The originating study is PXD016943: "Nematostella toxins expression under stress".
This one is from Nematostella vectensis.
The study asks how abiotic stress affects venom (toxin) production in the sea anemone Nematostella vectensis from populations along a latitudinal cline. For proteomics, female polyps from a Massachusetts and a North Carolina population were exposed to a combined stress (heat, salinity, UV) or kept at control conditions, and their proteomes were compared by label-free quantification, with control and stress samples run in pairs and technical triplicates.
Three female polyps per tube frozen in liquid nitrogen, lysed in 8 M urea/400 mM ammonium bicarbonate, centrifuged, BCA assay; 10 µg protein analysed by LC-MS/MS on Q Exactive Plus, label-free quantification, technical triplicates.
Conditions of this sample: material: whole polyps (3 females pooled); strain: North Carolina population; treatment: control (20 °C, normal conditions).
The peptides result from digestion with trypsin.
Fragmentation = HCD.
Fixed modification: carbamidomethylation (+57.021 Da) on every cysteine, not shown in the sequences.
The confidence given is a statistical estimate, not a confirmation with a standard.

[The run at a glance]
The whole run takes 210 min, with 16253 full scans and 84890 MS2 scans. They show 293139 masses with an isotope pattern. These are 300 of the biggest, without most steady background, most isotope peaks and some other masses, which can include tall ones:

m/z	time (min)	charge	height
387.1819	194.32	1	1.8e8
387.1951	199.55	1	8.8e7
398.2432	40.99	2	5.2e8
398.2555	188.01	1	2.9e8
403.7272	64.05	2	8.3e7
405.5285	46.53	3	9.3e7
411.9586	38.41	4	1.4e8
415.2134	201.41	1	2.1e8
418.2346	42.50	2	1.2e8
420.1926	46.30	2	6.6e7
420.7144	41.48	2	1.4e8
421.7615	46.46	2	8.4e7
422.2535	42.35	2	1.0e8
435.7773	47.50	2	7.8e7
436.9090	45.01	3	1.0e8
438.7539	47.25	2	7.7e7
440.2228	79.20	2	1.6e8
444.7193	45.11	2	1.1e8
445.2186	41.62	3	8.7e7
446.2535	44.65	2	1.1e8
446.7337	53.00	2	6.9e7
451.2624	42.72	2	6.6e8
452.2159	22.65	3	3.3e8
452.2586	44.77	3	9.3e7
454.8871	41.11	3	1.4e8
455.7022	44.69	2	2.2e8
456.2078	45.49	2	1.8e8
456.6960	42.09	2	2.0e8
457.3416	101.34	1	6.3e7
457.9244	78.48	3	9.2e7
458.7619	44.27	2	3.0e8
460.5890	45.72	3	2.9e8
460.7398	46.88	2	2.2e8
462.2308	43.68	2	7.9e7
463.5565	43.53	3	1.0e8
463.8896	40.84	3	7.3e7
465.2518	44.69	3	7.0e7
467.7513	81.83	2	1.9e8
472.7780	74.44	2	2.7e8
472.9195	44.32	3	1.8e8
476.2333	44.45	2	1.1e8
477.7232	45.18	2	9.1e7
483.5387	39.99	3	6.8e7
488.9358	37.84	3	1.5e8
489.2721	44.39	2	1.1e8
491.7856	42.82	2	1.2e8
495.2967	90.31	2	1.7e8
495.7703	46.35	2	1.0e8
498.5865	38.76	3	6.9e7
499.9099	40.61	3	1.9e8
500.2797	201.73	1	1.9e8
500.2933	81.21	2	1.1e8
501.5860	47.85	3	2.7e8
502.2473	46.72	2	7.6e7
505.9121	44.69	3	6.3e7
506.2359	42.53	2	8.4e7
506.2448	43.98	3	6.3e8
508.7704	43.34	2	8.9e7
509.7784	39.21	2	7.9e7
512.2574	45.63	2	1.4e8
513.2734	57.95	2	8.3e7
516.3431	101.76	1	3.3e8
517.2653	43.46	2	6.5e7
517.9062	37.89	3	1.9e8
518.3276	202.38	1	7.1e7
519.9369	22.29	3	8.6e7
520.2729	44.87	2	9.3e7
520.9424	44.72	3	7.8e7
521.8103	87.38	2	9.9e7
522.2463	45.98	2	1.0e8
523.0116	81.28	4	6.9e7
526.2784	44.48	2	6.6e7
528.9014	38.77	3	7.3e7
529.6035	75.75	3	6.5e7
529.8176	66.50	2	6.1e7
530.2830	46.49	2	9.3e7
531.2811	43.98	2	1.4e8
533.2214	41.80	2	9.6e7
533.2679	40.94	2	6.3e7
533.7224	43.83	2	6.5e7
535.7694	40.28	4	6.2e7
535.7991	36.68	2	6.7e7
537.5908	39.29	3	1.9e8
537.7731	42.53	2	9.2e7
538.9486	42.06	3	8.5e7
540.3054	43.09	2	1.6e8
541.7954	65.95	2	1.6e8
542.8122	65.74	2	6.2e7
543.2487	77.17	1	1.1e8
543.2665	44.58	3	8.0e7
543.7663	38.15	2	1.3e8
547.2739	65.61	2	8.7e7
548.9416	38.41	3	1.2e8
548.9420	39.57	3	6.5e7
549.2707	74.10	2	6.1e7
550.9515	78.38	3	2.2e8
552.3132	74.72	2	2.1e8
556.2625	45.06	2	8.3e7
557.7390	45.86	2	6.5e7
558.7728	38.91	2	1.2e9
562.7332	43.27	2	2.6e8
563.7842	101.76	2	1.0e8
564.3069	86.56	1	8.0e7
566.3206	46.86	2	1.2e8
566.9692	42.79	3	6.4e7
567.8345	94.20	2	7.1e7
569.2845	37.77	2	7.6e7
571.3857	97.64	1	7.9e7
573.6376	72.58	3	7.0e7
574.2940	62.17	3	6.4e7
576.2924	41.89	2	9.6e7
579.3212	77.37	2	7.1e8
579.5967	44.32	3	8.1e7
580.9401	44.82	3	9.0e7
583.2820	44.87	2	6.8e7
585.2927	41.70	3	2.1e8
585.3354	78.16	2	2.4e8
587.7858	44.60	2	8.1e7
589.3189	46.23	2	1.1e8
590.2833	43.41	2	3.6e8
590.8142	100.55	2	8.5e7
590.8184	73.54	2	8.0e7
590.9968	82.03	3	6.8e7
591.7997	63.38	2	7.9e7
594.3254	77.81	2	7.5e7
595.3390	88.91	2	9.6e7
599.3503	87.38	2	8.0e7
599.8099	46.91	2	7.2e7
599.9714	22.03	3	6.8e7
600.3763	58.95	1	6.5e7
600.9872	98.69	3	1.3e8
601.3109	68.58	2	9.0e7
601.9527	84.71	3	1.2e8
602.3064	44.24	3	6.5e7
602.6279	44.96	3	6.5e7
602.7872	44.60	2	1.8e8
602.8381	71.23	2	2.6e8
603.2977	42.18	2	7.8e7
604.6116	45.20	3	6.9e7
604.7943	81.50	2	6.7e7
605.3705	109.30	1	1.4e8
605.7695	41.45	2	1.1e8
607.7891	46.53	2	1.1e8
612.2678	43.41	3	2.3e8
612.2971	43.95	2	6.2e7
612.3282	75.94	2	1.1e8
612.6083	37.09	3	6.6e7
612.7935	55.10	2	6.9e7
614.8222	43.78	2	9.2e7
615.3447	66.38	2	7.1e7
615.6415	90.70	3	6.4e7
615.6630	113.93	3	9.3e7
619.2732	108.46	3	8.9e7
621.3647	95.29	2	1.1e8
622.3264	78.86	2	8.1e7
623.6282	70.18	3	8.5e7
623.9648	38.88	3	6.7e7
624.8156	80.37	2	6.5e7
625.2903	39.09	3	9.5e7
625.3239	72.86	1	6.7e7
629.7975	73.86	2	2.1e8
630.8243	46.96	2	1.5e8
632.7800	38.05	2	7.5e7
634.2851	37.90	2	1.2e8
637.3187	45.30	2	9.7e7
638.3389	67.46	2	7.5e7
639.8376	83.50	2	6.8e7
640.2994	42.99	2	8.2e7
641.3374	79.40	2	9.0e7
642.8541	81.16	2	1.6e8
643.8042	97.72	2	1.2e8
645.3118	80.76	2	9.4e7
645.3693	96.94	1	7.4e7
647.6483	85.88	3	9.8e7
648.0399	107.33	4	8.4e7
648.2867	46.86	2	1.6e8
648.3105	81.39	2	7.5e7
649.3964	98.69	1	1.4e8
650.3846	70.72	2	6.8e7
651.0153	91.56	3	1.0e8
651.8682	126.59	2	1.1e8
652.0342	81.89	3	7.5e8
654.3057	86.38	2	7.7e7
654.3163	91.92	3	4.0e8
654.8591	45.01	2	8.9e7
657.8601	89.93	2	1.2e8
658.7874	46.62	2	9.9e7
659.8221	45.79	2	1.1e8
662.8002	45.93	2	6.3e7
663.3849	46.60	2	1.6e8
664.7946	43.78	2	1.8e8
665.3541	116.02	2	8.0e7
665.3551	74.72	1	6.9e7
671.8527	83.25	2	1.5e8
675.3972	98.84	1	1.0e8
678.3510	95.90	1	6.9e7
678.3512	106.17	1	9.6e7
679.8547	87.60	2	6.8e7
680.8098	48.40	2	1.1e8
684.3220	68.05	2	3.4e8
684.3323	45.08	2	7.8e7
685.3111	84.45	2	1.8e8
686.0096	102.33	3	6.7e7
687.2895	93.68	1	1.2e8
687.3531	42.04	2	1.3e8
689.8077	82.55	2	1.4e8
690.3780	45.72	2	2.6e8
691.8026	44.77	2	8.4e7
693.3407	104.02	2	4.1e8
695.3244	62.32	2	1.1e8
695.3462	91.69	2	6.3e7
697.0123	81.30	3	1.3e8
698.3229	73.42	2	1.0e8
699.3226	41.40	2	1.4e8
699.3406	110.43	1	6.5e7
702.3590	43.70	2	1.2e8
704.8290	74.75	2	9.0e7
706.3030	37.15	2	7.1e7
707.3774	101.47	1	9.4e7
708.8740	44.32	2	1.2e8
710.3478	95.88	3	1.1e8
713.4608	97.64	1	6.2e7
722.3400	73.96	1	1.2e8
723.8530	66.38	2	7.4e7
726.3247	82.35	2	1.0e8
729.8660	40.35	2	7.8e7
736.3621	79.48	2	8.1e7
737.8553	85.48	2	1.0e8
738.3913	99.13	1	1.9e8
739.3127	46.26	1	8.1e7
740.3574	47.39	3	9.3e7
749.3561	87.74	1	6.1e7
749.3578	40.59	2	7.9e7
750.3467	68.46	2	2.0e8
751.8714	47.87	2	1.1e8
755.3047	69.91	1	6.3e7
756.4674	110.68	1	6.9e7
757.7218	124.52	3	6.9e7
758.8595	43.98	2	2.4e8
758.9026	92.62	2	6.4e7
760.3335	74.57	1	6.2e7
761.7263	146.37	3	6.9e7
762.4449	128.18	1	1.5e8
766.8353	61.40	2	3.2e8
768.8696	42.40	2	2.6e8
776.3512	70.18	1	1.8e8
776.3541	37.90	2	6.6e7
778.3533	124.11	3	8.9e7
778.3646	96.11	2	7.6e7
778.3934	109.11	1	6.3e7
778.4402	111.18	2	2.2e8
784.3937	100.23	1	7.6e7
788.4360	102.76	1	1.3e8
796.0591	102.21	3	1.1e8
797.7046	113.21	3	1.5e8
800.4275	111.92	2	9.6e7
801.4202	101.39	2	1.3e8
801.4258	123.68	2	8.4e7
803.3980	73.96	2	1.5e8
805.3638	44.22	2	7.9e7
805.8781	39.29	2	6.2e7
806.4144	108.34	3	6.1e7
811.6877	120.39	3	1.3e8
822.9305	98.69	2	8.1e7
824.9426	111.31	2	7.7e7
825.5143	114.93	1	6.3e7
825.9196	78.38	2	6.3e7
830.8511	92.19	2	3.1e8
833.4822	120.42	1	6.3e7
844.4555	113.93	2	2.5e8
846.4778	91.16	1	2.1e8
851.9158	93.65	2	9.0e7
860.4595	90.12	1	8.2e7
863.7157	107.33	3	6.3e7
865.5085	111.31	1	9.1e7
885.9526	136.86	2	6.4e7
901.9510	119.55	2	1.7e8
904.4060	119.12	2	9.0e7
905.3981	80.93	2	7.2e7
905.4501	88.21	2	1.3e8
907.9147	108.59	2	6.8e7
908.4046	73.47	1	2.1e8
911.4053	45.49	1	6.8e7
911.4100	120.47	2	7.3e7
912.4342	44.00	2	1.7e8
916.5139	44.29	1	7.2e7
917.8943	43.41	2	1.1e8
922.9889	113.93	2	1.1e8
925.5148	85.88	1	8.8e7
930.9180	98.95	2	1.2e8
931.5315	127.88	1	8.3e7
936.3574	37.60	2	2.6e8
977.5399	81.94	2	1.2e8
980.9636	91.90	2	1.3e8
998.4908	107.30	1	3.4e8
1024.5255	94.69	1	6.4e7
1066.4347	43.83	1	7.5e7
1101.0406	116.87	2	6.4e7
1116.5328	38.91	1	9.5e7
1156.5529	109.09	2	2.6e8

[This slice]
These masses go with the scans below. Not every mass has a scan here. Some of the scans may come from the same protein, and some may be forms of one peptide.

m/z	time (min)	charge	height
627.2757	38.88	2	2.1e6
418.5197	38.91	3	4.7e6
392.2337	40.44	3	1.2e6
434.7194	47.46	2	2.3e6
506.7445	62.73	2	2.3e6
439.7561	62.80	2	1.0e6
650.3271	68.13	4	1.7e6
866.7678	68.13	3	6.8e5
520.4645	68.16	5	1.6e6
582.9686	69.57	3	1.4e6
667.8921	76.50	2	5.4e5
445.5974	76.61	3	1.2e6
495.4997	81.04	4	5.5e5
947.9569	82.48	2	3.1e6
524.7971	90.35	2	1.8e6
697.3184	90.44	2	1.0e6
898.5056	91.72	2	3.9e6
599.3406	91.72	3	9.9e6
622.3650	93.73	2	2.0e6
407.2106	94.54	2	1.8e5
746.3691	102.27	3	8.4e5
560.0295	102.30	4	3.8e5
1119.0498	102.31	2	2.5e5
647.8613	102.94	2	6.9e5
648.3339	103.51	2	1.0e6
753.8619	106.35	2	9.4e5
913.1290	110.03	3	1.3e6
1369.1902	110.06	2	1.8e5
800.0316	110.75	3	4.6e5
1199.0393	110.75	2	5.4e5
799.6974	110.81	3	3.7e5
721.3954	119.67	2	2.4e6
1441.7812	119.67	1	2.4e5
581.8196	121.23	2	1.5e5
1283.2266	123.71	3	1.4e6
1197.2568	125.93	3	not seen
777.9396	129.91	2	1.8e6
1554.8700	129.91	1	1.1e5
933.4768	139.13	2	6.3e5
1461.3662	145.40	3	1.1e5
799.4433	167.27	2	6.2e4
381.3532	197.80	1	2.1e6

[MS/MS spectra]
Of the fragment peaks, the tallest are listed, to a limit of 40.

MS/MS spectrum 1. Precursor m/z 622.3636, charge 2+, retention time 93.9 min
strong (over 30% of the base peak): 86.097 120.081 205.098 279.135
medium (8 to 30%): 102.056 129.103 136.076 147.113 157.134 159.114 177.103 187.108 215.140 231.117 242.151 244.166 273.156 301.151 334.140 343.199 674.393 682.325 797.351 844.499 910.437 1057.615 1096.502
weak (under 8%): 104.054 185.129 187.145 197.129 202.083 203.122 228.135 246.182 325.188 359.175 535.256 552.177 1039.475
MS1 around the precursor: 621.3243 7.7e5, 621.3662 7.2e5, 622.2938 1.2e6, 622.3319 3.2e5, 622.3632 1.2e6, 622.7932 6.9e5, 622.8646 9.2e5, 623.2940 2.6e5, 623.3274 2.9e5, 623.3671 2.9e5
Fragment ions: y1 +K at 147.113, y2 +P at 244.166, y6 at 674.393, y8 +GI at 844.499, y11 +GGV at 1057.615, b2 +VS at 187.108, b4 +GG at 301.151, y1-H2O at 129.103, a2 at 159.114, a4 at 273.156, int(SGG) at 202.083, imm. L/I at 86.097, imm. M at 104.054
Best candidate: VSGGVGISVMLPK
Estimated confidence: high, 99%
Source protein: Peptidase S9 prolyl oligopeptidase catalytic domain-containing protein (NEMVEDRAFT_v1g163628, A7RWV1)

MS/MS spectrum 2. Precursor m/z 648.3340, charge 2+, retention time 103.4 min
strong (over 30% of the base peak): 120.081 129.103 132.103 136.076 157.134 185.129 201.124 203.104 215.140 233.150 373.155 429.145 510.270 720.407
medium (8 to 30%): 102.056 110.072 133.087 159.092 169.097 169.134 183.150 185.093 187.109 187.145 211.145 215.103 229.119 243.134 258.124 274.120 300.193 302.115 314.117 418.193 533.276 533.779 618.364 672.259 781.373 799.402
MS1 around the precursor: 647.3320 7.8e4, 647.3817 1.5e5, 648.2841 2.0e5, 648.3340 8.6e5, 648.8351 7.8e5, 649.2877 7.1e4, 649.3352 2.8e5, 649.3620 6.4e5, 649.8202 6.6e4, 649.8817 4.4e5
Fragment ions: y1 +L at 132.103, y2 +T at 233.150, b2 +LA at 185.129, b10 at 799.402, y2-H2O at 215.140, b10-H2O at 781.373, a2 at 157.134, imm. Y at 136.076
Best candidate: LAIDGGSAGGYTTL
Estimated confidence: medium, 70%
Source protein: Peptidase S9 prolyl oligopeptidase catalytic domain-containing protein (NEMVEDRAFT_v1g163628, A7RWV1), if the peptide is right

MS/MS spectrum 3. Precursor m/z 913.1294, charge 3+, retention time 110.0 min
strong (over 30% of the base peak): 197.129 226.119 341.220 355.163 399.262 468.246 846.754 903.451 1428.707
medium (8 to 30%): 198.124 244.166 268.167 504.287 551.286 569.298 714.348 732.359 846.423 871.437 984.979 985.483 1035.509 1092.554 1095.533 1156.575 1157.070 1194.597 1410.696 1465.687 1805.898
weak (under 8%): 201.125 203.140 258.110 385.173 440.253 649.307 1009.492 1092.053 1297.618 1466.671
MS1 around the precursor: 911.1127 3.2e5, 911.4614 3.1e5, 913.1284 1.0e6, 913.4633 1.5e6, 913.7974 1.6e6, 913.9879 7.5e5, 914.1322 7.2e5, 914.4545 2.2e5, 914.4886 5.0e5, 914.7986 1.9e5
Fragment ions: y2 +PK at 244.166, y3 +P at 341.220, y4 +Y at 504.287, y7 +GYF at 871.437, y9 +SH at 1095.533, y10 +V at 1194.597, y16 at 1805.898, y16^2+ at 903.451, y17^2+ +Y at 984.979, y18^2+ +T at 1035.509, y19^2+ +I at 1092.053, y20^2+ +E at 1156.575, b2 +SI at 201.125, y15-NH3^2+ at 846.423, int(PQE) at 355.163, int(PTAD) at 385.173, int(IPQE) at 468.246, int(PQEIT) at 569.298, int(PQEITY) at 732.359, y17^2+ M+1 at 985.483, y19^2+ M+1 at 1092.554, y20^2+ M+1 at 1157.070
Best candidate: SIPQEITYPTADNLVSHGYFYPPK
Estimated confidence: high, 99%
Source protein: Peptidase S9 prolyl oligopeptidase catalytic domain-containing protein (NEMVEDRAFT_v1g163628, A7RWV1)

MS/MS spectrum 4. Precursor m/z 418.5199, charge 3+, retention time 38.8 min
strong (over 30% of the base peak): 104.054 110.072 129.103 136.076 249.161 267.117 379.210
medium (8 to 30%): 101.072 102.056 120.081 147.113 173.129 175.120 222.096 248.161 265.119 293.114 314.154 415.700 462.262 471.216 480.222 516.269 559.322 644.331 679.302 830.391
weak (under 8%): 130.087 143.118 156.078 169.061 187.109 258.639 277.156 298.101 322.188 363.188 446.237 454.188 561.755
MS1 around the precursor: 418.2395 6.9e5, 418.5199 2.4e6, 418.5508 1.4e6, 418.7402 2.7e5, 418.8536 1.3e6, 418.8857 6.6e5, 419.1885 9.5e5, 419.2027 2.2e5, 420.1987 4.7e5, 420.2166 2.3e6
Fragment ions: y1 +R at 175.120, y2 +F at 322.188, y3 +G at 379.210, y4 +H at 516.269, y4^2+ at 258.639, y5 +Q at 644.331, y7 +GE at 830.391, y7^2+ at 415.700, y8^2+ +E at 480.222, y9^2+ +Y at 561.755, y5-NH3^2+ at 314.154, y8-H2O^2+ at 471.216, a2 at 267.117, int(YE-CO) at 265.119, int(YE) at 293.114, imm. Q at 101.072, imm. E at 102.056, imm. M at 104.054, imm. H at 110.072, imm. F at 120.081, imm. Y at 136.076
Best candidate: MYEGEQHGFR
Estimated confidence: high, 99%
Source protein: Peptidase S9 prolyl oligopeptidase catalytic domain-containing protein (NEMVEDRAFT_v1g163628, A7RWV1)

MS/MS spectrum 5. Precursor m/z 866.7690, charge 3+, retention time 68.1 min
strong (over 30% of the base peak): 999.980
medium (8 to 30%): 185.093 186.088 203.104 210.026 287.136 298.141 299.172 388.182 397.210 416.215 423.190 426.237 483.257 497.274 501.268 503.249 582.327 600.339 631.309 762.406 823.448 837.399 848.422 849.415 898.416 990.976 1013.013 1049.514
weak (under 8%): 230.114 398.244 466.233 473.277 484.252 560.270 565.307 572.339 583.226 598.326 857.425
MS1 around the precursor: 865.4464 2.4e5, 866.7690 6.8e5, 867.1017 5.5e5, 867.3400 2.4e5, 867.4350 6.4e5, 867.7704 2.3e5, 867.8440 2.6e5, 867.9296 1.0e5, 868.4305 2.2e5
Fragment ions: y4 at 416.215, y5 +S at 503.249, y16^2+ at 837.399, y19^2+ +PLD at 999.980, y20^2+ +V at 1049.514, b2 +TT at 203.104, b4 +GQ at 388.182, b5 +L at 501.268, b6 +V at 600.339, y19-H2O^2+ at 990.976, b2-H2O at 185.093, b5-H2O at 483.257, b6-H2O at 582.327, a5 at 473.277, a6 at 572.339, int(GQ) at 186.088, int(TGQ) at 287.136, int(GQL) at 299.172, int(GQLV) at 398.244
Best candidate: TTGQLVPLDTGGNLHSHVHMSPDGK
Estimated confidence: fairly high, 90%
Source protein: Peptidase S9 prolyl oligopeptidase catalytic domain-containing protein (NEMVEDRAFT_v1g163628, A7RWV1)

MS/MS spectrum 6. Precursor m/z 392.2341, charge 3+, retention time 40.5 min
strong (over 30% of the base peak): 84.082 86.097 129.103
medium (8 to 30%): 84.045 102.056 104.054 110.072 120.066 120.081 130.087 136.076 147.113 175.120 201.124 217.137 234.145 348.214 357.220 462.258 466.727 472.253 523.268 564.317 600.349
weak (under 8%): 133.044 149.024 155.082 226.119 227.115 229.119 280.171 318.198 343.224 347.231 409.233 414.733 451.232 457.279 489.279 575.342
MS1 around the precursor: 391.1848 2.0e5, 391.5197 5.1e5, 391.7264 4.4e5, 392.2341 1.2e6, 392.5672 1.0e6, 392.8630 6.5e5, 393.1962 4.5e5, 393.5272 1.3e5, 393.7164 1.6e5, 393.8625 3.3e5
Fragment ions: y1 +K at 147.113, y2 +S at 234.145, y3 +I at 347.231, y4 +D at 462.258, y5 +L at 575.342, b4 at 472.253, b5 +K at 600.349, b7^2+ +LD at 414.733, y1-H2O at 129.103, y1-NH3 at 130.087, b2-NH3 at 227.115, b6-H2O^2+ at 348.214, int(IS) at 201.124, int(LD) at 229.119, imm. K-NH3 at 84.082, imm. L/I at 86.097
Best candidate: SRLDKLDISK
Estimated confidence: high, 99%
Source protein: heme oxygenase (biliverdin-producing) (NEMVEDRAFT_v1g25425, A7SFB7)

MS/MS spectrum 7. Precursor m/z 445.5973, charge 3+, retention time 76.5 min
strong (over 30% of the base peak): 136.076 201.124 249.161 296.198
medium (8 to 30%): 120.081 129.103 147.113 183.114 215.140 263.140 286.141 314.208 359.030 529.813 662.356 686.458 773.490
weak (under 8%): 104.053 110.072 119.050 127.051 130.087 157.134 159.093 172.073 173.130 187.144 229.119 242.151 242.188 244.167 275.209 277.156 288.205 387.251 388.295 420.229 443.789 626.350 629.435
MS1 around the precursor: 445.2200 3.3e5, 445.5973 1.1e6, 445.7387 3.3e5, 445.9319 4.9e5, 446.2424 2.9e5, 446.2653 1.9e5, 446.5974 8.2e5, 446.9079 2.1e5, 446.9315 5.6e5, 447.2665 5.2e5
Fragment ions: y1 +K at 147.113, y2 +K at 275.209, y3 +L at 388.295, y6 +GAI at 629.435, y7 +G at 686.458, y8 +S at 773.490, y8^2+ at 387.251, y9^2+ +L at 443.789, y11^2+ +GD at 529.813, b2 +YL at 277.156, y1-H2O at 129.103, y1-NH3 at 130.087, a2 at 249.161, int(GAI) at 242.151, int(LGD) at 286.141, imm. Y at 136.076
Best candidate: YLGDLSGGAILKK
Estimated confidence: high, 99%
Source protein: heme oxygenase (biliverdin-producing) (NEMVEDRAFT_v1g25425, A7SFB7)

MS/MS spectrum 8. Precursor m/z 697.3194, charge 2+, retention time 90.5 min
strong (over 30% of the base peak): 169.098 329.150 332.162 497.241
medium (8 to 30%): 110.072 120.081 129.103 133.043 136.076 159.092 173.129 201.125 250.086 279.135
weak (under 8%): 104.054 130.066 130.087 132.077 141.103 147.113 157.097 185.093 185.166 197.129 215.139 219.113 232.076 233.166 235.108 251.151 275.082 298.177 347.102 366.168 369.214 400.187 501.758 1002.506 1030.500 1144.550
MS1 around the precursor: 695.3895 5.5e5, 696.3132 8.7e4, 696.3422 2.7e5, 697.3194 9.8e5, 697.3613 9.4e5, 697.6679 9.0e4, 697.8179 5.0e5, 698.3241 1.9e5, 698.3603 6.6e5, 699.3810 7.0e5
Fragment ions: y2 +CA at 250.086, b2 +SP at 185.093, b3 +I at 298.177, b9 at 1030.500, b10 +N at 1144.550, y2-H2O at 232.076, y3-NH3 at 347.102, a2 at 157.097, a9 at 1002.506, imm. H at 110.072, imm. F at 120.081, imm. C(cam) at 133.043, imm. Y at 136.076
Best candidate: SPIYHLDGFNCA
Estimated confidence: medium, 70%
Source protein: Peptidase S9 prolyl oligopeptidase catalytic domain-containing protein (NEMVEDRAFT_v1g163628, A7RWV1), if the peptide is right

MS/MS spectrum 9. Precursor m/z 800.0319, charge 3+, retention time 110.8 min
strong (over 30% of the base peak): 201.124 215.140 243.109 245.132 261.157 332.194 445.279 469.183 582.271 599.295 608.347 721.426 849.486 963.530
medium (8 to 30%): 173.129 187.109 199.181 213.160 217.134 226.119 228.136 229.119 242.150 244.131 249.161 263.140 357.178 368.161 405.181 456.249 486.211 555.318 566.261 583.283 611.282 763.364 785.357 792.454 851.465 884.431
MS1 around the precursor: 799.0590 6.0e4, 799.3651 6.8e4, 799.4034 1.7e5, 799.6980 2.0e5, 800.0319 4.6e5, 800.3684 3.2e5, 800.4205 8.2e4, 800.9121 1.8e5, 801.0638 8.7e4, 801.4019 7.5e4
Fragment ions: y2 +NK at 261.157, y3 +A at 332.194, y4 +L at 445.279, y5 +Y at 608.347, y6 +L at 721.426, y8 +GA at 849.486, y9 +N at 963.530, b2 +QN at 243.109, b4 +WG at 486.211, b5 +I at 599.295, b7 +AD at 785.357, b8 +V at 884.431, y2-NH3 at 244.131, b4-NH3 at 469.183, b5-NH3 at 582.271, int(GIA) at 242.150, int(GIAD) at 357.178
Best candidate: QNWGIADVDDCCNGALYLANK selected as M+1
Estimated confidence: high, 99%
Source protein: Peptidase S9 prolyl oligopeptidase catalytic domain-containing protein (NEMVEDRAFT_v1g163628, A7RWV1)

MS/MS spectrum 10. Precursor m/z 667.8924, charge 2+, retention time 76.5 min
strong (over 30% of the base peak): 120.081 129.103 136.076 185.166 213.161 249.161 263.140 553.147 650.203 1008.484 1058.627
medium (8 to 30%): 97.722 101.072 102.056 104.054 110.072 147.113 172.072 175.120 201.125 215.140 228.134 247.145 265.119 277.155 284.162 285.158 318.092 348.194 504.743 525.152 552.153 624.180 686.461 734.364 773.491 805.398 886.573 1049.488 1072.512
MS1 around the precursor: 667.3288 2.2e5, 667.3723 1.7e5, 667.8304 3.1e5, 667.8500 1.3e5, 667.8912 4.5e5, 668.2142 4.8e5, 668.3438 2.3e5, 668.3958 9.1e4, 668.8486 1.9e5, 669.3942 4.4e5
Same neutral mass as scan 7, in a different charge state and at about the same time. Shared peaks include scan 7's b2, y1, y7 and y8.
Fragment ions: y1 +K at 147.113, y7 at 686.461, y8 +S at 773.491, y9 +L at 886.573, y11 +GD at 1058.627, b2 +YL at 277.155, y1-H2O at 129.103, a2 at 249.161, imm. Y at 136.076
Best candidate: YLGDLSGGAILKK
Estimated confidence: fairly high, 90%
Source protein: heme oxygenase (biliverdin-producing) (NEMVEDRAFT_v1g25425, A7SFB7)

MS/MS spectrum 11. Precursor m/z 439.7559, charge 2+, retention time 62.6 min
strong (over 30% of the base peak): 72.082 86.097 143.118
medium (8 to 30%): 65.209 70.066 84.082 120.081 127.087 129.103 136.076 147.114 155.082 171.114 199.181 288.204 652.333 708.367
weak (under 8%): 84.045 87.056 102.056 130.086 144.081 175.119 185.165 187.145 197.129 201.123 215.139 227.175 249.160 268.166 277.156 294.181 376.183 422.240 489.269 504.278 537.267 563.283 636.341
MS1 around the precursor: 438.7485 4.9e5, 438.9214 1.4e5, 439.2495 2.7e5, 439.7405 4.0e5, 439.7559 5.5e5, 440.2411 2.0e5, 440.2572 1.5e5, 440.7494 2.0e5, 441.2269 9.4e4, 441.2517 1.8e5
Fragment ions: y1 +K at 147.114, y3 +ND at 376.183, y4 +I at 489.269, y5 +Y at 652.333, b2 +LL at 227.175, y1-H2O at 129.103, y1-NH3 at 130.086, a2 at 199.181, imm. K-NH3 at 84.082, imm. L/I at 86.097, imm. N at 87.056, imm. Y at 136.076
Best candidate: LLYINDK
Estimated confidence: fairly high, 95%
Source protein: Peptidase S9 prolyl oligopeptidase catalytic domain-containing protein (NEMVEDRAFT_v1g163628, A7RWV1)

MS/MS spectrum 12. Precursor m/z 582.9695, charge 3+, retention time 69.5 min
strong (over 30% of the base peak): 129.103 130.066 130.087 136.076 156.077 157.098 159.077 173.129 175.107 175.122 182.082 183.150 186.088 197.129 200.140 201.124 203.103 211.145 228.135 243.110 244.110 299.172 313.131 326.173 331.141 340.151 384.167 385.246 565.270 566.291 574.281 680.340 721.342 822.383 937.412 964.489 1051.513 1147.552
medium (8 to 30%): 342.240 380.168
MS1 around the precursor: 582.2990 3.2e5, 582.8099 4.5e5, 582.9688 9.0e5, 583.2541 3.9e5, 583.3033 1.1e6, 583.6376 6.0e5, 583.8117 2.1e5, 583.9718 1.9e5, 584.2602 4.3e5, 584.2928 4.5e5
Fragment ions: y1 +H at 156.077, y2 +S at 243.110, y3 +H at 380.168, y7 at 721.342, y8 +T at 822.383, y9 +D at 937.412, y11 +PL at 1147.552, y11^2+ at 574.281, b2 +TT at 203.103, y11-H2O^2+ at 565.270, a2 at 175.107, int(GQL) at 299.172, int(PLD) at 326.173
Best candidate: TTGQLVPLDTGGNLHSH
Estimated confidence: high, 99%
Source protein: Peptidase S9 prolyl oligopeptidase catalytic domain-containing protein (NEMVEDRAFT_v1g163628, A7RWV1)

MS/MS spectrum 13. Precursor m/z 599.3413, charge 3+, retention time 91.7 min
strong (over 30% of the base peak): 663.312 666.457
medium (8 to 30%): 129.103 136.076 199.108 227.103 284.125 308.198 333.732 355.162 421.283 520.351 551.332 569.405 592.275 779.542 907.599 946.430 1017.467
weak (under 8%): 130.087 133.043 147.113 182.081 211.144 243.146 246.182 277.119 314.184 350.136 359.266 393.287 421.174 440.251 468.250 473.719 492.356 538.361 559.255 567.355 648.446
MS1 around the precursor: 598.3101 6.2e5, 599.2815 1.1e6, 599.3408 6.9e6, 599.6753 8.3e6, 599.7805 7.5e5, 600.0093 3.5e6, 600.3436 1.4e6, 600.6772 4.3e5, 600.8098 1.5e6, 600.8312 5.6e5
Fragment ions: y1 +K at 147.113, y2 +V at 246.182, y3 +L at 359.266, y5 +PL at 569.405, y6 +P at 666.457, y6^2+ at 333.732, y7 +L at 779.542, y9 +GA at 907.599, y11^2+ +PE at 567.355, b2 +NK at 243.146, b5 +DYA at 592.275, b6 +A at 663.312, b9 +PEG at 946.430, b9^2+ at 473.719, b10 +A at 1017.467, y1-H2O at 129.103, y1-NH3 at 130.087, int(PE-CO) at 199.108, int(LP) at 211.144, int(PE) at 227.103, int(PEG) at 284.125, int(LPP) at 308.198, int(DYA) at 350.136, int(APEG) at 355.162, int(DYAA) at 421.174, int(LPPL) at 421.283, int(PEGAL) at 468.250, int(PPLLV) at 520.351, imm. Y at 136.076
Best candidate: NKDYAAPEGALPPLLVK
Estimated confidence: high, 99%
Source protein: Peptidase S9 prolyl oligopeptidase catalytic domain-containing protein (NEMVEDRAFT_v1g163628, A7RWV1)

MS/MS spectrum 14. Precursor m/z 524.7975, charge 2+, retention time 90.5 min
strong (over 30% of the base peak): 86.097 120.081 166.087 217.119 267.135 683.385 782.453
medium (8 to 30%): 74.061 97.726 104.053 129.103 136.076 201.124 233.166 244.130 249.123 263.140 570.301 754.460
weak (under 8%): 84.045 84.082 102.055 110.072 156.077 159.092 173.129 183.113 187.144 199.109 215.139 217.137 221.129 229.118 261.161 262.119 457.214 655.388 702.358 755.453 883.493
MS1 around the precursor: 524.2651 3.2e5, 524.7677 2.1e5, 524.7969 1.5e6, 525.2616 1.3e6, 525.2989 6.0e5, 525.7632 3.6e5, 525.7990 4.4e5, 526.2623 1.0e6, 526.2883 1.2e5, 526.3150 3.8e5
Fragment ions: y1 +F at 166.087, y2 +T at 267.135, b4 at 457.214, b5 +I at 570.301, b6 +L at 683.385, b7 +V at 782.453, b8 +T at 883.493, y2-H2O at 249.123, a6 at 655.388, a7 at 754.460, int(VT-CO) at 173.129, int(VT-H2O) at 183.113, int(VT) at 201.124, imm. T at 74.061, imm. E-H2O at 84.045, imm. L/I at 86.097, imm. E at 102.055, imm. F at 120.081
Best candidate: NRGEILVTF
Estimated confidence: high, 99%
Source protein: Peptidase S9 prolyl oligopeptidase catalytic domain-containing protein (NEMVEDRAFT_v1g163628, A7RWV1)

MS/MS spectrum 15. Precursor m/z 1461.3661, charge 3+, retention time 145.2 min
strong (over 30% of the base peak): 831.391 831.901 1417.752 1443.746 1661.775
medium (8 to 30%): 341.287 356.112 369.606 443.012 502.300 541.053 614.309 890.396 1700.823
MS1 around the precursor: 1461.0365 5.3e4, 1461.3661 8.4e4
Fragment ions: y5 at 502.300, y15 at 1661.775, y15^2+ at 831.391, b15 at 1700.823
Best candidate: SPIYHLDGFNCALVIFQGDEDEVVPPNQAQMMFDAVNAK selected as M+2
Estimated confidence: low, 60%
Source protein: Peptidase S9 prolyl oligopeptidase catalytic domain-containing protein (NEMVEDRAFT_v1g163628, A7RWV1), if the peptide is right

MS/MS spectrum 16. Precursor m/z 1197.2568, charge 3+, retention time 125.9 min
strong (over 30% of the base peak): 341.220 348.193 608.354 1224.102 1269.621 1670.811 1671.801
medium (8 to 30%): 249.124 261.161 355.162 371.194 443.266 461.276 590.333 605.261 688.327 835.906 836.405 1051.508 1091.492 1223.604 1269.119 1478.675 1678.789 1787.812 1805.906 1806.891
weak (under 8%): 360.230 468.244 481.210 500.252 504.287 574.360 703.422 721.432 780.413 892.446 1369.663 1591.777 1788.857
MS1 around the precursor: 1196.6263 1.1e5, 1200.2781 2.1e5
Fragment ions: y3 +PPK at 341.220, y4 +Y at 504.287, y16 at 1806.891, y22^2+ at 1269.621, y24^2+ +SI at 1369.663, b4 at 371.194, b5 +P at 468.244, b7 +GY at 688.327, b10 +YSI at 1051.508, y16-H2O at 1788.857, int(PQE) at 355.162, int(PGYY) at 481.210
Best candidate: VGVDPGYYSIPQEITYPTADN[Deamidated]LVSHGYFYPPK selected as M+1
Estimated confidence: fairly high, 85%
Source protein: Peptidase S9 prolyl oligopeptidase catalytic domain-containing protein (NEMVEDRAFT_v1g163628, A7RWV1)

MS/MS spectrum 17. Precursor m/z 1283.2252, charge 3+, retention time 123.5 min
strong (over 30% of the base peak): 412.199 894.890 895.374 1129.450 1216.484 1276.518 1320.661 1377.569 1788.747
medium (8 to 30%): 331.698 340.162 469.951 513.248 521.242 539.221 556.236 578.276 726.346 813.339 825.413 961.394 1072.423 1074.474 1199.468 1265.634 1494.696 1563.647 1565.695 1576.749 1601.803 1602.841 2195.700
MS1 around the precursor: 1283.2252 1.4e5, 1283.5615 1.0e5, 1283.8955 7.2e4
Fragment ions: y4 at 521.242, y6 +YE at 813.339, y9 +GSD at 1072.423, y10 +G at 1129.450, y11 +F at 1276.518, y12 +T at 1377.569, y13 +W at 1563.647, y15 +PQ at 1788.747, y15^2+ at 894.890, b10 at 1074.474, b11-H2O at 1216.484, int(PQN) at 340.162, int(PQW) at 412.199, int(PQWT) at 513.248, int(PQNSE) at 556.236
Best candidate: LEDDGSETNLCPQNSEIGVPQWTFGGSDYECDVK selected as M+1
Estimated confidence: medium, 65%
Also possible: LEDDGSETNLCPQN[Deamidated]SEIGVPQWTFGGSDYECDVK, very low, 15%
A deamidated peptide is hard to tell from a heavier isotope of the unmodified one.
Source protein: Peptidase S9 prolyl oligopeptidase catalytic domain-containing protein (NEMVEDRAFT_v1g163628, A7RWV1)

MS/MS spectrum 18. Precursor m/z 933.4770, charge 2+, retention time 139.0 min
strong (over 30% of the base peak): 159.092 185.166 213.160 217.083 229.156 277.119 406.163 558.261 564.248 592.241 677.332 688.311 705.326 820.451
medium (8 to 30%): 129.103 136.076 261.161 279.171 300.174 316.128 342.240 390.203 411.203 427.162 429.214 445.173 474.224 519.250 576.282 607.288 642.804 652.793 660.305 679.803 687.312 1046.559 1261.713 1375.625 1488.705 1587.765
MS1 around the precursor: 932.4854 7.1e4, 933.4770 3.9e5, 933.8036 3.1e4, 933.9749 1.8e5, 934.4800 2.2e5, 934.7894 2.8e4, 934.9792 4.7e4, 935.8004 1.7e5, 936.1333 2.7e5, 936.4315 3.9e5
Fragment ions: y2 +IF at 279.171, b11^2+ at 652.793, b12 +A at 1375.625, b12^2+ at 688.311, b13 +L at 1488.705, b14 +V at 1587.765, y2-H2O at 261.161, b12-NH3^2+ at 679.803, imm. Y at 136.076
Best candidate: SPIYHLDGFNCALVIF
Estimated confidence: medium, 65%
Source protein: Peptidase S9 prolyl oligopeptidase catalytic domain-containing protein (NEMVEDRAFT_v1g163628, A7RWV1), if the peptide is right

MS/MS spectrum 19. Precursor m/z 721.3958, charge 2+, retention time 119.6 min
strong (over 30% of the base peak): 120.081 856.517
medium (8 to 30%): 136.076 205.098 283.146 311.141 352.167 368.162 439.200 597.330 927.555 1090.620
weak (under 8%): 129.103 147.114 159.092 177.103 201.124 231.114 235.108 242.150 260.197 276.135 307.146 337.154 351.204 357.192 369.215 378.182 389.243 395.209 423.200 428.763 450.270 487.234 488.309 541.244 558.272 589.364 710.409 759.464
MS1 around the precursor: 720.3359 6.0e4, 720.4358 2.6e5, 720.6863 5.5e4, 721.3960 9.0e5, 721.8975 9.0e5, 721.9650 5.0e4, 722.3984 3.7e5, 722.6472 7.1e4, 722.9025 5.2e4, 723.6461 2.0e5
Fragment ions: y1 +K at 147.114, y2 +L at 260.197, y3 +E at 389.243, y4 +V at 488.309, y5 +T at 589.364, y7 +GL at 759.464, y8 +P at 856.517, y8^2+ at 428.763, y9 +A at 927.555, y10 +Y at 1090.620, b2 +FG at 205.098, b3 +F at 352.167, y1-H2O at 129.103, a2 at 177.103, int(TV) at 201.124, int(YA) at 235.108, int(FY-CO) at 283.146, int(FY) at 311.141, int(GFY) at 368.162, int(PGLT) at 369.215, int(GFYA) at 439.200, int(PGLTVE) at 597.330, imm. F at 120.081, imm. Y at 136.076
Best candidate: FGFYAPGLTVELK
Estimated confidence: high, 99%
Source protein: Peptidase S9 prolyl oligopeptidase catalytic domain-containing protein (NEMVEDRAFT_v1g163628, A7RWV1)

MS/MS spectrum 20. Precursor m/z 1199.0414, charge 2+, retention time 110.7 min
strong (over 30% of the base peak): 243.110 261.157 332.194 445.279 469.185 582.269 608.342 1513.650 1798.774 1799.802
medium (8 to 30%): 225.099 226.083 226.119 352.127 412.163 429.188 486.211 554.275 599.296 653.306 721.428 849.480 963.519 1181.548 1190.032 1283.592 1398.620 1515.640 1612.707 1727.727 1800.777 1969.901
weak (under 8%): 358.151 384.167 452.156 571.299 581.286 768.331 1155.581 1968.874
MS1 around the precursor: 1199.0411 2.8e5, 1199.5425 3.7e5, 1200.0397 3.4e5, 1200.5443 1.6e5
Fragment ions: y2 +NK at 261.157, y3 +A at 332.194, y4 +L at 445.279, y5 +Y at 608.342, y6 +L at 721.428, y8 +GA at 849.480, y11 +CCN at 1283.592, y12 +D at 1398.620, y13 +D at 1513.650, y14 +V at 1612.707, y16 +AD at 1798.774, y18 +GI at 1968.874, b2 +QN at 243.110, b3 +W at 429.188, b4 +G at 486.211, b5 +I at 599.296, b2-H2O at 225.099, b2-NH3 at 226.083, b3-NH3 at 412.163, b4-NH3 at 469.185, b5-H2O at 581.286, b5-NH3 at 582.269, b6-NH3 at 653.306, b7-NH3 at 768.331, a5 at 571.299, prec-H2O^2+ at 1190.032, int(NWG) at 358.151
Best candidate: QNWGIADVDDCCNGALYLANK
Estimated confidence: high, 99%
Source protein: Peptidase S9 prolyl oligopeptidase catalytic domain-containing protein (NEMVEDRAFT_v1g163628, A7RWV1)

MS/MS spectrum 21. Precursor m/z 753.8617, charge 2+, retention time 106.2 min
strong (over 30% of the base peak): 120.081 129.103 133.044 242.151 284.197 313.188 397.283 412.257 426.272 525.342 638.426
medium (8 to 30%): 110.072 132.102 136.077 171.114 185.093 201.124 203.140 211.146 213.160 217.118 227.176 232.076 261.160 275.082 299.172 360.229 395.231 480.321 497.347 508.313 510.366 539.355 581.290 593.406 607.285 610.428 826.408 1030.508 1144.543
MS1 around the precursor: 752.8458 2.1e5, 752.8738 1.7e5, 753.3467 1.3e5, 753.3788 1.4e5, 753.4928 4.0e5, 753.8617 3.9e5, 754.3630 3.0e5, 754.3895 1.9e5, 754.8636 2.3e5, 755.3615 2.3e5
Fragment ions: y1 +L at 132.102, y2 +A at 203.140, b2 +SP at 185.093, b7 at 826.408, b9 +GF at 1030.508, b10 +N at 1144.543, imm. H at 110.072, imm. F at 120.081, imm. C(cam) at 133.044, imm. Y at 136.077
Best candidate: SPIYHLDGFNCAL
Estimated confidence: fairly high, 90%
Source protein: Peptidase S9 prolyl oligopeptidase catalytic domain-containing protein (NEMVEDRAFT_v1g163628, A7RWV1)

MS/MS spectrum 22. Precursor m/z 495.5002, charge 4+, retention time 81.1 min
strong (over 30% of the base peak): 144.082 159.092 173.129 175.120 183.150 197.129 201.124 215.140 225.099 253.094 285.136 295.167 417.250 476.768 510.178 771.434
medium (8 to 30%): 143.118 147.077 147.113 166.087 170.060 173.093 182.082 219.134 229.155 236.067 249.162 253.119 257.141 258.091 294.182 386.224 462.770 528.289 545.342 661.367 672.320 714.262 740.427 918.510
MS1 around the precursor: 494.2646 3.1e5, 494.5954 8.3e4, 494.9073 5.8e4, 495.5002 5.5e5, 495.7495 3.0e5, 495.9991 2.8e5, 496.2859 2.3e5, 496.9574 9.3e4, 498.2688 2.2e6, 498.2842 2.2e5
Fragment ions: y1 +R at 175.120, y3 +LE at 417.250, y4 +K at 545.342, y6 +PE at 771.434, y6^2+ at 386.224, y7 +F at 918.510, y8^2+ +H at 528.289, b2 +DH at 253.094, b4 +PC at 510.178, b6 +FG at 714.262, a2 at 225.099, int(PCFGPI) at 672.320
Best candidate: DHPCFGPIHFPEKLER
Estimated confidence: high, 99%
Source protein: heme oxygenase (biliverdin-producing) (NEMVEDRAFT_v1g25425, A7SFB7)

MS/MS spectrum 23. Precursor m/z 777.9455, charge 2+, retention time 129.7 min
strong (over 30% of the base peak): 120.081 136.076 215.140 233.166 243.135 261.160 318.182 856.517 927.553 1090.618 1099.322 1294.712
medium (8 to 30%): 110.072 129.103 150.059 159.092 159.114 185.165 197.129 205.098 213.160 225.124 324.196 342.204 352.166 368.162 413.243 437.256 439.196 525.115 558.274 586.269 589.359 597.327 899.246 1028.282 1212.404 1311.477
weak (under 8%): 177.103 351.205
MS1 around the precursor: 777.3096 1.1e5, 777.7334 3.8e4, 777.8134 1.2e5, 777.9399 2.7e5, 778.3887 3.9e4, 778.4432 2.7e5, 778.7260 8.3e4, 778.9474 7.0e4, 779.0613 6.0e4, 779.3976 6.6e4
Compared with scan 19, the neutral mass is about 113.10 Da heavier. Shared peaks include that scan's y5, y8, y9 and y10.
Fragment ions: y5 at 589.359, y8 +PGL at 856.517, y9 +A at 927.553, y10 +Y at 1090.618, y12 +GF at 1294.712, b2 +IF at 261.160, b3 +G at 318.182, y1-H2O at 129.103, a2 at 233.166, int(FG-CO) at 177.103, int(LT-H2O) at 197.129, int(FG) at 205.098, int(LT) at 215.140, int(EL-H2O) at 225.124, int(EL) at 243.135, int(VEL) at 342.204, int(FGF) at 352.166, int(GFY) at 368.162, int(GFYA) at 439.196, int(PGLTVE) at 597.327, imm. F at 120.081, imm. Y at 136.076
Best candidate: IFGFYAPGLTVELK
Estimated confidence: fairly high, 90%
Source protein: Peptidase S9 prolyl oligopeptidase catalytic domain-containing protein (NEMVEDRAFT_v1g163628, A7RWV1)

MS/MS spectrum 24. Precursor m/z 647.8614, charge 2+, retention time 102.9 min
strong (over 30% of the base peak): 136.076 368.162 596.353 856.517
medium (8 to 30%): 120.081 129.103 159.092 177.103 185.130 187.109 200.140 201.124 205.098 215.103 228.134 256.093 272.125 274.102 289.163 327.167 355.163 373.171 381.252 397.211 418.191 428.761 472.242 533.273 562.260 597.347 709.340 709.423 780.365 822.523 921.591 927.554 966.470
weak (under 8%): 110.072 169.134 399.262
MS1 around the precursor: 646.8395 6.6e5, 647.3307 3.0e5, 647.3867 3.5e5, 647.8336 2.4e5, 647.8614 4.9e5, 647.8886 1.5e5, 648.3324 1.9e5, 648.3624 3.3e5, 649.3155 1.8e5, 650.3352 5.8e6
Relative to scan 19, the neutral mass is about 147.07 Da lighter. The peaks in common include scan 19's y8, y8^2+ and y9. Shifted by that mass: scan 19's b3 to 205.098 (b2 here).
Fragment ions: y8 at 856.517, y8^2+ at 428.761, y9 +A at 927.554, b2 +GF at 205.098, b3 +Y at 368.162, y1-H2O at 129.103, a2 at 177.103, imm. F at 120.081, imm. Y at 136.076
Best candidate: GFYAPGLTVELK
Estimated confidence: low, 55%
Source protein: Peptidase S9 prolyl oligopeptidase catalytic domain-containing protein (NEMVEDRAFT_v1g163628, A7RWV1), if the peptide is right

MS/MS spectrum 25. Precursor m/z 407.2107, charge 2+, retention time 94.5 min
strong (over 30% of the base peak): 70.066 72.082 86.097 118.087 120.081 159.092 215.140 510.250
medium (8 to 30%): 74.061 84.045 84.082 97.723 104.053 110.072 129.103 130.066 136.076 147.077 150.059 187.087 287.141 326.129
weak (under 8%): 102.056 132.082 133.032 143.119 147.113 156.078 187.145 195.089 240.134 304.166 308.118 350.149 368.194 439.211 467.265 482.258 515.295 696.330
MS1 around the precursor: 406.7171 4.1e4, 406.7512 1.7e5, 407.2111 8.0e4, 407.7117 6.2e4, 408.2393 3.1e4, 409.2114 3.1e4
Fragment ions: y1 +V at 118.087, y2 +W at 304.166, b2 +HG at 195.089, b3 +M at 326.129, b4 +L at 439.211, b5 +A at 510.250, b6 +W at 696.330, b3-H2O at 308.118, a5 at 482.258, imm. V at 72.082, imm. L/I at 86.097, imm. M at 104.053, imm. H at 110.072, imm. W at 159.092
Best candidate: HGMLAWV
Estimated confidence: fairly high, 95%
Source protein: Peptidase S9 prolyl oligopeptidase catalytic domain-containing protein (NEMVEDRAFT_v1g163628, A7RWV1)

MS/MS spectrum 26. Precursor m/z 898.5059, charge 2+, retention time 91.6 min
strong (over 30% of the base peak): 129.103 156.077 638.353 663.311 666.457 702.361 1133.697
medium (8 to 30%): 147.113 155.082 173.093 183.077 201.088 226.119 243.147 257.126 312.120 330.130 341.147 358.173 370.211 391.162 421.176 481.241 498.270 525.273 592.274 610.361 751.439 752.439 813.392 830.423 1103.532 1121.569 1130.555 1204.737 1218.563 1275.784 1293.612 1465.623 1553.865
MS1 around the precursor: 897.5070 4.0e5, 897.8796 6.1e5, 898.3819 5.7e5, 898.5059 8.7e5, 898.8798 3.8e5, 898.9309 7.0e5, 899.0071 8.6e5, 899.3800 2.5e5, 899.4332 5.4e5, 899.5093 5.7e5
Same neutral mass as scan 13, at another charge and at about the same time. The peaks in common include scan 13's b2, b5, b6, y1 and y6.
Fragment ions: y1 +K at 147.113, y6 at 666.457, y11 at 1133.697, y12 +A at 1204.737, y15 +DYA at 1553.865, b2 +NK at 243.147, b3 +D at 358.173, b5 +YA at 592.274, b6 +A at 663.311, b11 at 1130.555, y1-H2O at 129.103, b2-NH3 at 226.119, b3-NH3 at 341.147, int(DYAA) at 421.176
Best candidate: NKDYAAPEGALPPLLVK
Estimated confidence: fairly high, 90%
Source protein: Peptidase S9 prolyl oligopeptidase catalytic domain-containing protein (NEMVEDRAFT_v1g163628, A7RWV1)

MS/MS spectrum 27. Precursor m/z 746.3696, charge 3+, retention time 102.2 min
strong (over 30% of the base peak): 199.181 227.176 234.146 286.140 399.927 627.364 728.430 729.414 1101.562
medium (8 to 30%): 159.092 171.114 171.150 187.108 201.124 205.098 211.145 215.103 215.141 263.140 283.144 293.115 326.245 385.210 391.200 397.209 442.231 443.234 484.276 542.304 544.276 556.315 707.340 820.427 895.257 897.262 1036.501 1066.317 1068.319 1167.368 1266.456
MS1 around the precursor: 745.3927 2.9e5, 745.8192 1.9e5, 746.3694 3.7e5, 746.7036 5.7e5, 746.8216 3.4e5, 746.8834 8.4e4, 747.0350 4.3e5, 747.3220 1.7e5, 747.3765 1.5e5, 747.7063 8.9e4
Fragment ions: y2 +SK at 234.146, y3 +Y at 397.209, y4 +F at 544.276, y5 +Y at 707.340, y6 +L at 820.427, y8 +SE at 1036.501, b4 at 443.234, b5 +I at 556.315
Best candidate: KAENIKDCLESELYFYSK
Estimated confidence: fairly high, 90%
Source protein: Peptidase S9 prolyl oligopeptidase catalytic domain-containing protein (NEMVEDRAFT_v1g163628, A7RWV1)

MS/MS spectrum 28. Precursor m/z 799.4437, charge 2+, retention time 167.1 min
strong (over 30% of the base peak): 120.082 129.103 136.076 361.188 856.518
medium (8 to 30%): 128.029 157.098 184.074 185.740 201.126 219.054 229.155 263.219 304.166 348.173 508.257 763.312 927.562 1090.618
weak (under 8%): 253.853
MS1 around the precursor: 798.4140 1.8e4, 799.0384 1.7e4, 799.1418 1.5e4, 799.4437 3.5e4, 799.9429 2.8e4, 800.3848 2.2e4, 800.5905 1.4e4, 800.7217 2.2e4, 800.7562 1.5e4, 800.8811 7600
Fragment ions: y8 at 856.518, y10 +YA at 1090.618, b1 +[Carbamyl]-I at 157.098, b2 +F at 304.166, b3 +G at 361.188, b4 +F at 508.257, a1 at 129.103, int(TV) at 201.126, imm. F at 120.082, imm. Y at 136.076
Best candidate: [Carbamyl]-IFGFYAPGLTVELK
Estimated confidence: low, 40%
Source protein: Peptidase S9 prolyl oligopeptidase catalytic domain-containing protein (NEMVEDRAFT_v1g163628, A7RWV1), if the peptide is right

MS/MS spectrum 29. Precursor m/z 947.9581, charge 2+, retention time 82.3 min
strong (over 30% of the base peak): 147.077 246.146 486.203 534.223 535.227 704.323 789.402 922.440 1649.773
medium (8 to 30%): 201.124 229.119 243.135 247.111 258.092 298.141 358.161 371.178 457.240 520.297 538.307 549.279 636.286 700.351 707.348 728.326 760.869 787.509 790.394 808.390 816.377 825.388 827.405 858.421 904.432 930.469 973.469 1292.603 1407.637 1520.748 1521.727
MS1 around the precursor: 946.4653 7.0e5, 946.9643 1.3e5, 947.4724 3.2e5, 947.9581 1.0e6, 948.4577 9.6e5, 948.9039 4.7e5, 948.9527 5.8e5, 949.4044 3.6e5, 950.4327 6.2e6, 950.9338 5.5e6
Fragment ions: y1 +Q at 147.077, y2 +V at 246.146, y8 at 973.469, b6 at 549.279, b8 +SA at 707.348, b9 +T at 808.390, b10 +N at 922.440, b13 +PCL at 1292.603, b14 +D at 1407.637, b14^2+ at 704.323, b15^2+ +L at 760.869, b16 +E at 1649.773, b16^2+ at 825.388, y2-NH3 at 229.119, y3-NH3 at 358.161, b9-H2O at 790.394, b10-H2O at 904.432, b16-H2O^2+ at 816.377, int(LE) at 243.135, int(PC) at 258.092, int(PCL) at 371.178, int(PCLD) at 486.203, int(PCLDLE) at 728.326
Best candidate: VHGGPTSATNPCLDLEVQ
Estimated confidence: high, 99%
Source protein: Peptidase S9 prolyl oligopeptidase catalytic domain-containing protein (NEMVEDRAFT_v1g163628, A7RWV1)

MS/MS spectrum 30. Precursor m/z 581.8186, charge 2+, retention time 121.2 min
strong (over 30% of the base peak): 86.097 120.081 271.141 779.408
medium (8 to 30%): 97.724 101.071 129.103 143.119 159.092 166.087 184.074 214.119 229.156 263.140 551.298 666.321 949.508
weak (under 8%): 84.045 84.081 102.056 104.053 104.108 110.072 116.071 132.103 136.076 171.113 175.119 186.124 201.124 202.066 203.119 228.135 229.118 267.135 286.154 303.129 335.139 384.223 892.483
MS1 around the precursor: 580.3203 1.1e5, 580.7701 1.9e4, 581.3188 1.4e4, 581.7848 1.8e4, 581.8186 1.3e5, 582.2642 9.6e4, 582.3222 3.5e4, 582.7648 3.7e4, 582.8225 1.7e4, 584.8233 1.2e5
Fragment ions: y1 +R at 175.119, y4 +VNY at 551.298, y5 +D at 666.321, y6 +L at 779.408, y7 +I at 892.483, y8 +G at 949.508, b2 +[Carbamyl]-GI at 214.119, b3 +G at 271.141, b4 +I at 384.223, a2 at 186.124, int(IG-CO) at 143.119, int(IG) at 171.113, int(LD-CO) at 201.124, int(LD) at 229.118, imm. L/I at 86.097, imm. Y at 136.076
Best candidate: [Carbamyl]-GIGILDVNYR
Estimated confidence: fairly high, 85%
Source protein: Peptidase S9 prolyl oligopeptidase catalytic domain-containing protein (NEMVEDRAFT_v1g163628, A7RWV1)

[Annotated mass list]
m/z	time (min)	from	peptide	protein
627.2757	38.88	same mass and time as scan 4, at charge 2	MYEGEQHGFR	Peptidase S9 prolyl oligopeptidase catalytic domain-containing protein (A7RWV1)
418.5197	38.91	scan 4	MYEGEQHGFR	Peptidase S9 prolyl oligopeptidase catalytic domain-containing protein (A7RWV1)
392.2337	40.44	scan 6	SRLDKLDISK	heme oxygenase (biliverdin-producing) (A7SFB7)
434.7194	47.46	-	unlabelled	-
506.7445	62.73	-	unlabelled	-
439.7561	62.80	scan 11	LLYINDK	Peptidase S9 prolyl oligopeptidase catalytic domain-containing protein (A7RWV1)
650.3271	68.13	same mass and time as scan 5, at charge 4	TTGQLVPLDTGGNLHSHVHMSPDGK	Peptidase S9 prolyl oligopeptidase catalytic domain-containing protein (A7RWV1)
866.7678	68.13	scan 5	TTGQLVPLDTGGNLHSHVHMSPDGK	Peptidase S9 prolyl oligopeptidase catalytic domain-containing protein (A7RWV1)
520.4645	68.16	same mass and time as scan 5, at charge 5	TTGQLVPLDTGGNLHSHVHMSPDGK	Peptidase S9 prolyl oligopeptidase catalytic domain-containing protein (A7RWV1)
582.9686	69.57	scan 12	TTGQLVPLDTGGNLHSH	Peptidase S9 prolyl oligopeptidase catalytic domain-containing protein (A7RWV1)
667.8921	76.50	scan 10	YLGDLSGGAILKK	heme oxygenase (biliverdin-producing) (A7SFB7)
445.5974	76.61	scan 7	YLGDLSGGAILKK	heme oxygenase (biliverdin-producing) (A7SFB7)
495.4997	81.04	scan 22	DHPCFGPIHFPEKLER	heme oxygenase (biliverdin-producing) (A7SFB7)
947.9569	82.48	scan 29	VHGGPTSATNPCLDLEVQ	Peptidase S9 prolyl oligopeptidase catalytic domain-containing protein (A7RWV1)
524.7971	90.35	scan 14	NRGEILVTF	Peptidase S9 prolyl oligopeptidase catalytic domain-containing protein (A7RWV1)
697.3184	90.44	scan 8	SPIYHLDGFNCA (uncertain)	Peptidase S9 prolyl oligopeptidase catalytic domain-containing protein (A7RWV1), if the peptide is right
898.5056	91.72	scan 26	NKDYAAPEGALPPLLVK	Peptidase S9 prolyl oligopeptidase catalytic domain-containing protein (A7RWV1)
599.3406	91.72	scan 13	NKDYAAPEGALPPLLVK	Peptidase S9 prolyl oligopeptidase catalytic domain-containing protein (A7RWV1)
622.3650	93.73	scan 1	VSGGVGISVMLPK	Peptidase S9 prolyl oligopeptidase catalytic domain-containing protein (A7RWV1)
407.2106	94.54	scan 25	HGMLAWV	Peptidase S9 prolyl oligopeptidase catalytic domain-containing protein (A7RWV1)
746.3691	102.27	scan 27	KAENIKDCLESELYFYSK	Peptidase S9 prolyl oligopeptidase catalytic domain-containing protein (A7RWV1)
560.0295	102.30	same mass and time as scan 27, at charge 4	KAENIKDCLESELYFYSK	Peptidase S9 prolyl oligopeptidase catalytic domain-containing protein (A7RWV1)
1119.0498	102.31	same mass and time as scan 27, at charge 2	KAENIKDCLESELYFYSK	Peptidase S9 prolyl oligopeptidase catalytic domain-containing protein (A7RWV1)
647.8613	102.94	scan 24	GFYAPGLTVELK (uncertain)	Peptidase S9 prolyl oligopeptidase catalytic domain-containing protein (A7RWV1), if the peptide is right
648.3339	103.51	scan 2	LAIDGGSAGGYTTL (uncertain)	Peptidase S9 prolyl oligopeptidase catalytic domain-containing protein (A7RWV1), if the peptide is right
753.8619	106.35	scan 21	SPIYHLDGFNCAL	Peptidase S9 prolyl oligopeptidase catalytic domain-containing protein (A7RWV1)
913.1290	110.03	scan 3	SIPQEITYPTADNLVSHGYFYPPK	Peptidase S9 prolyl oligopeptidase catalytic domain-containing protein (A7RWV1)
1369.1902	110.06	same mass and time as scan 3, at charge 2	SIPQEITYPTADNLVSHGYFYPPK	Peptidase S9 prolyl oligopeptidase catalytic domain-containing protein (A7RWV1)
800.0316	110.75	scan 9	QNWGIADVDDCCNGALYLANK selected as M+1	Peptidase S9 prolyl oligopeptidase catalytic domain-containing protein (A7RWV1)
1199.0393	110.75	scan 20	QNWGIADVDDCCNGALYLANK	Peptidase S9 prolyl oligopeptidase catalytic domain-containing protein (A7RWV1)
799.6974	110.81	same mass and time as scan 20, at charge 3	QNWGIADVDDCCNGALYLANK	Peptidase S9 prolyl oligopeptidase catalytic domain-containing protein (A7RWV1)
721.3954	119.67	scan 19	FGFYAPGLTVELK	Peptidase S9 prolyl oligopeptidase catalytic domain-containing protein (A7RWV1)
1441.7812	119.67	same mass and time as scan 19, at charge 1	FGFYAPGLTVELK	Peptidase S9 prolyl oligopeptidase catalytic domain-containing protein (A7RWV1)
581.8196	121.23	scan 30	[Carbamyl]-GIGILDVNYR	Peptidase S9 prolyl oligopeptidase catalytic domain-containing protein (A7RWV1)
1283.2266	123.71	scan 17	LEDDGSETNLCPQNSEIGVPQWTFGGSDYECDVK selected as M+1 (uncertain)	Peptidase S9 prolyl oligopeptidase catalytic domain-containing protein (A7RWV1)
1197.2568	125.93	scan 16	VGVDPGYYSIPQEITYPTADN[Deamidated]LVSHGYFYPPK selected as M+1	Peptidase S9 prolyl oligopeptidase catalytic domain-containing protein (A7RWV1)
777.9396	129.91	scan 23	IFGFYAPGLTVELK	Peptidase S9 prolyl oligopeptidase catalytic domain-containing protein (A7RWV1)
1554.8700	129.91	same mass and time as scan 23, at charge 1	IFGFYAPGLTVELK	Peptidase S9 prolyl oligopeptidase catalytic domain-containing protein (A7RWV1)
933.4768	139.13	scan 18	SPIYHLDGFNCALVIF (uncertain)	Peptidase S9 prolyl oligopeptidase catalytic domain-containing protein (A7RWV1), if the peptide is right
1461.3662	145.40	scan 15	SPIYHLDGFNCALVIFQGDEDEVVPPNQAQMMFDAVNAK selected as M+2 (uncertain)	Peptidase S9 prolyl oligopeptidase catalytic domain-containing protein (A7RWV1), if the peptide is right
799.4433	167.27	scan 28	[Carbamyl]-IFGFYAPGLTVELK (only a guess)	Peptidase S9 prolyl oligopeptidase catalytic domain-containing protein (A7RWV1), if the peptide is right
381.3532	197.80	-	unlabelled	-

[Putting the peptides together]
- Scans 1, 3, 4, 5, 9, 11, 12, 13, 14, 16, 17, 19, 20, 21, 23, 25, 26, 27, 29 and 30: 18 peptides of Peptidase S9 prolyl oligopeptidase catalytic domain-containing protein (NEMVEDRAFT_v1g163628, A7RWV1). These scans cover residues 191-197, 231-243, 250-256, 265-307, 316-340, 374-440, 446-455, 470-490, 565-577 and 611-652 of its 656 residues. Scans 2, 8, 15, 18, 24 and 28 may belong here too.
- Scans 6, 7, 10 and 22: 3 peptides of heme oxygenase (biliverdin-producing) (NEMVEDRAFT_v1g25425, A7SFB7). These scans cover residues 58-73, 125-137 and 172-181 of its 206 residues.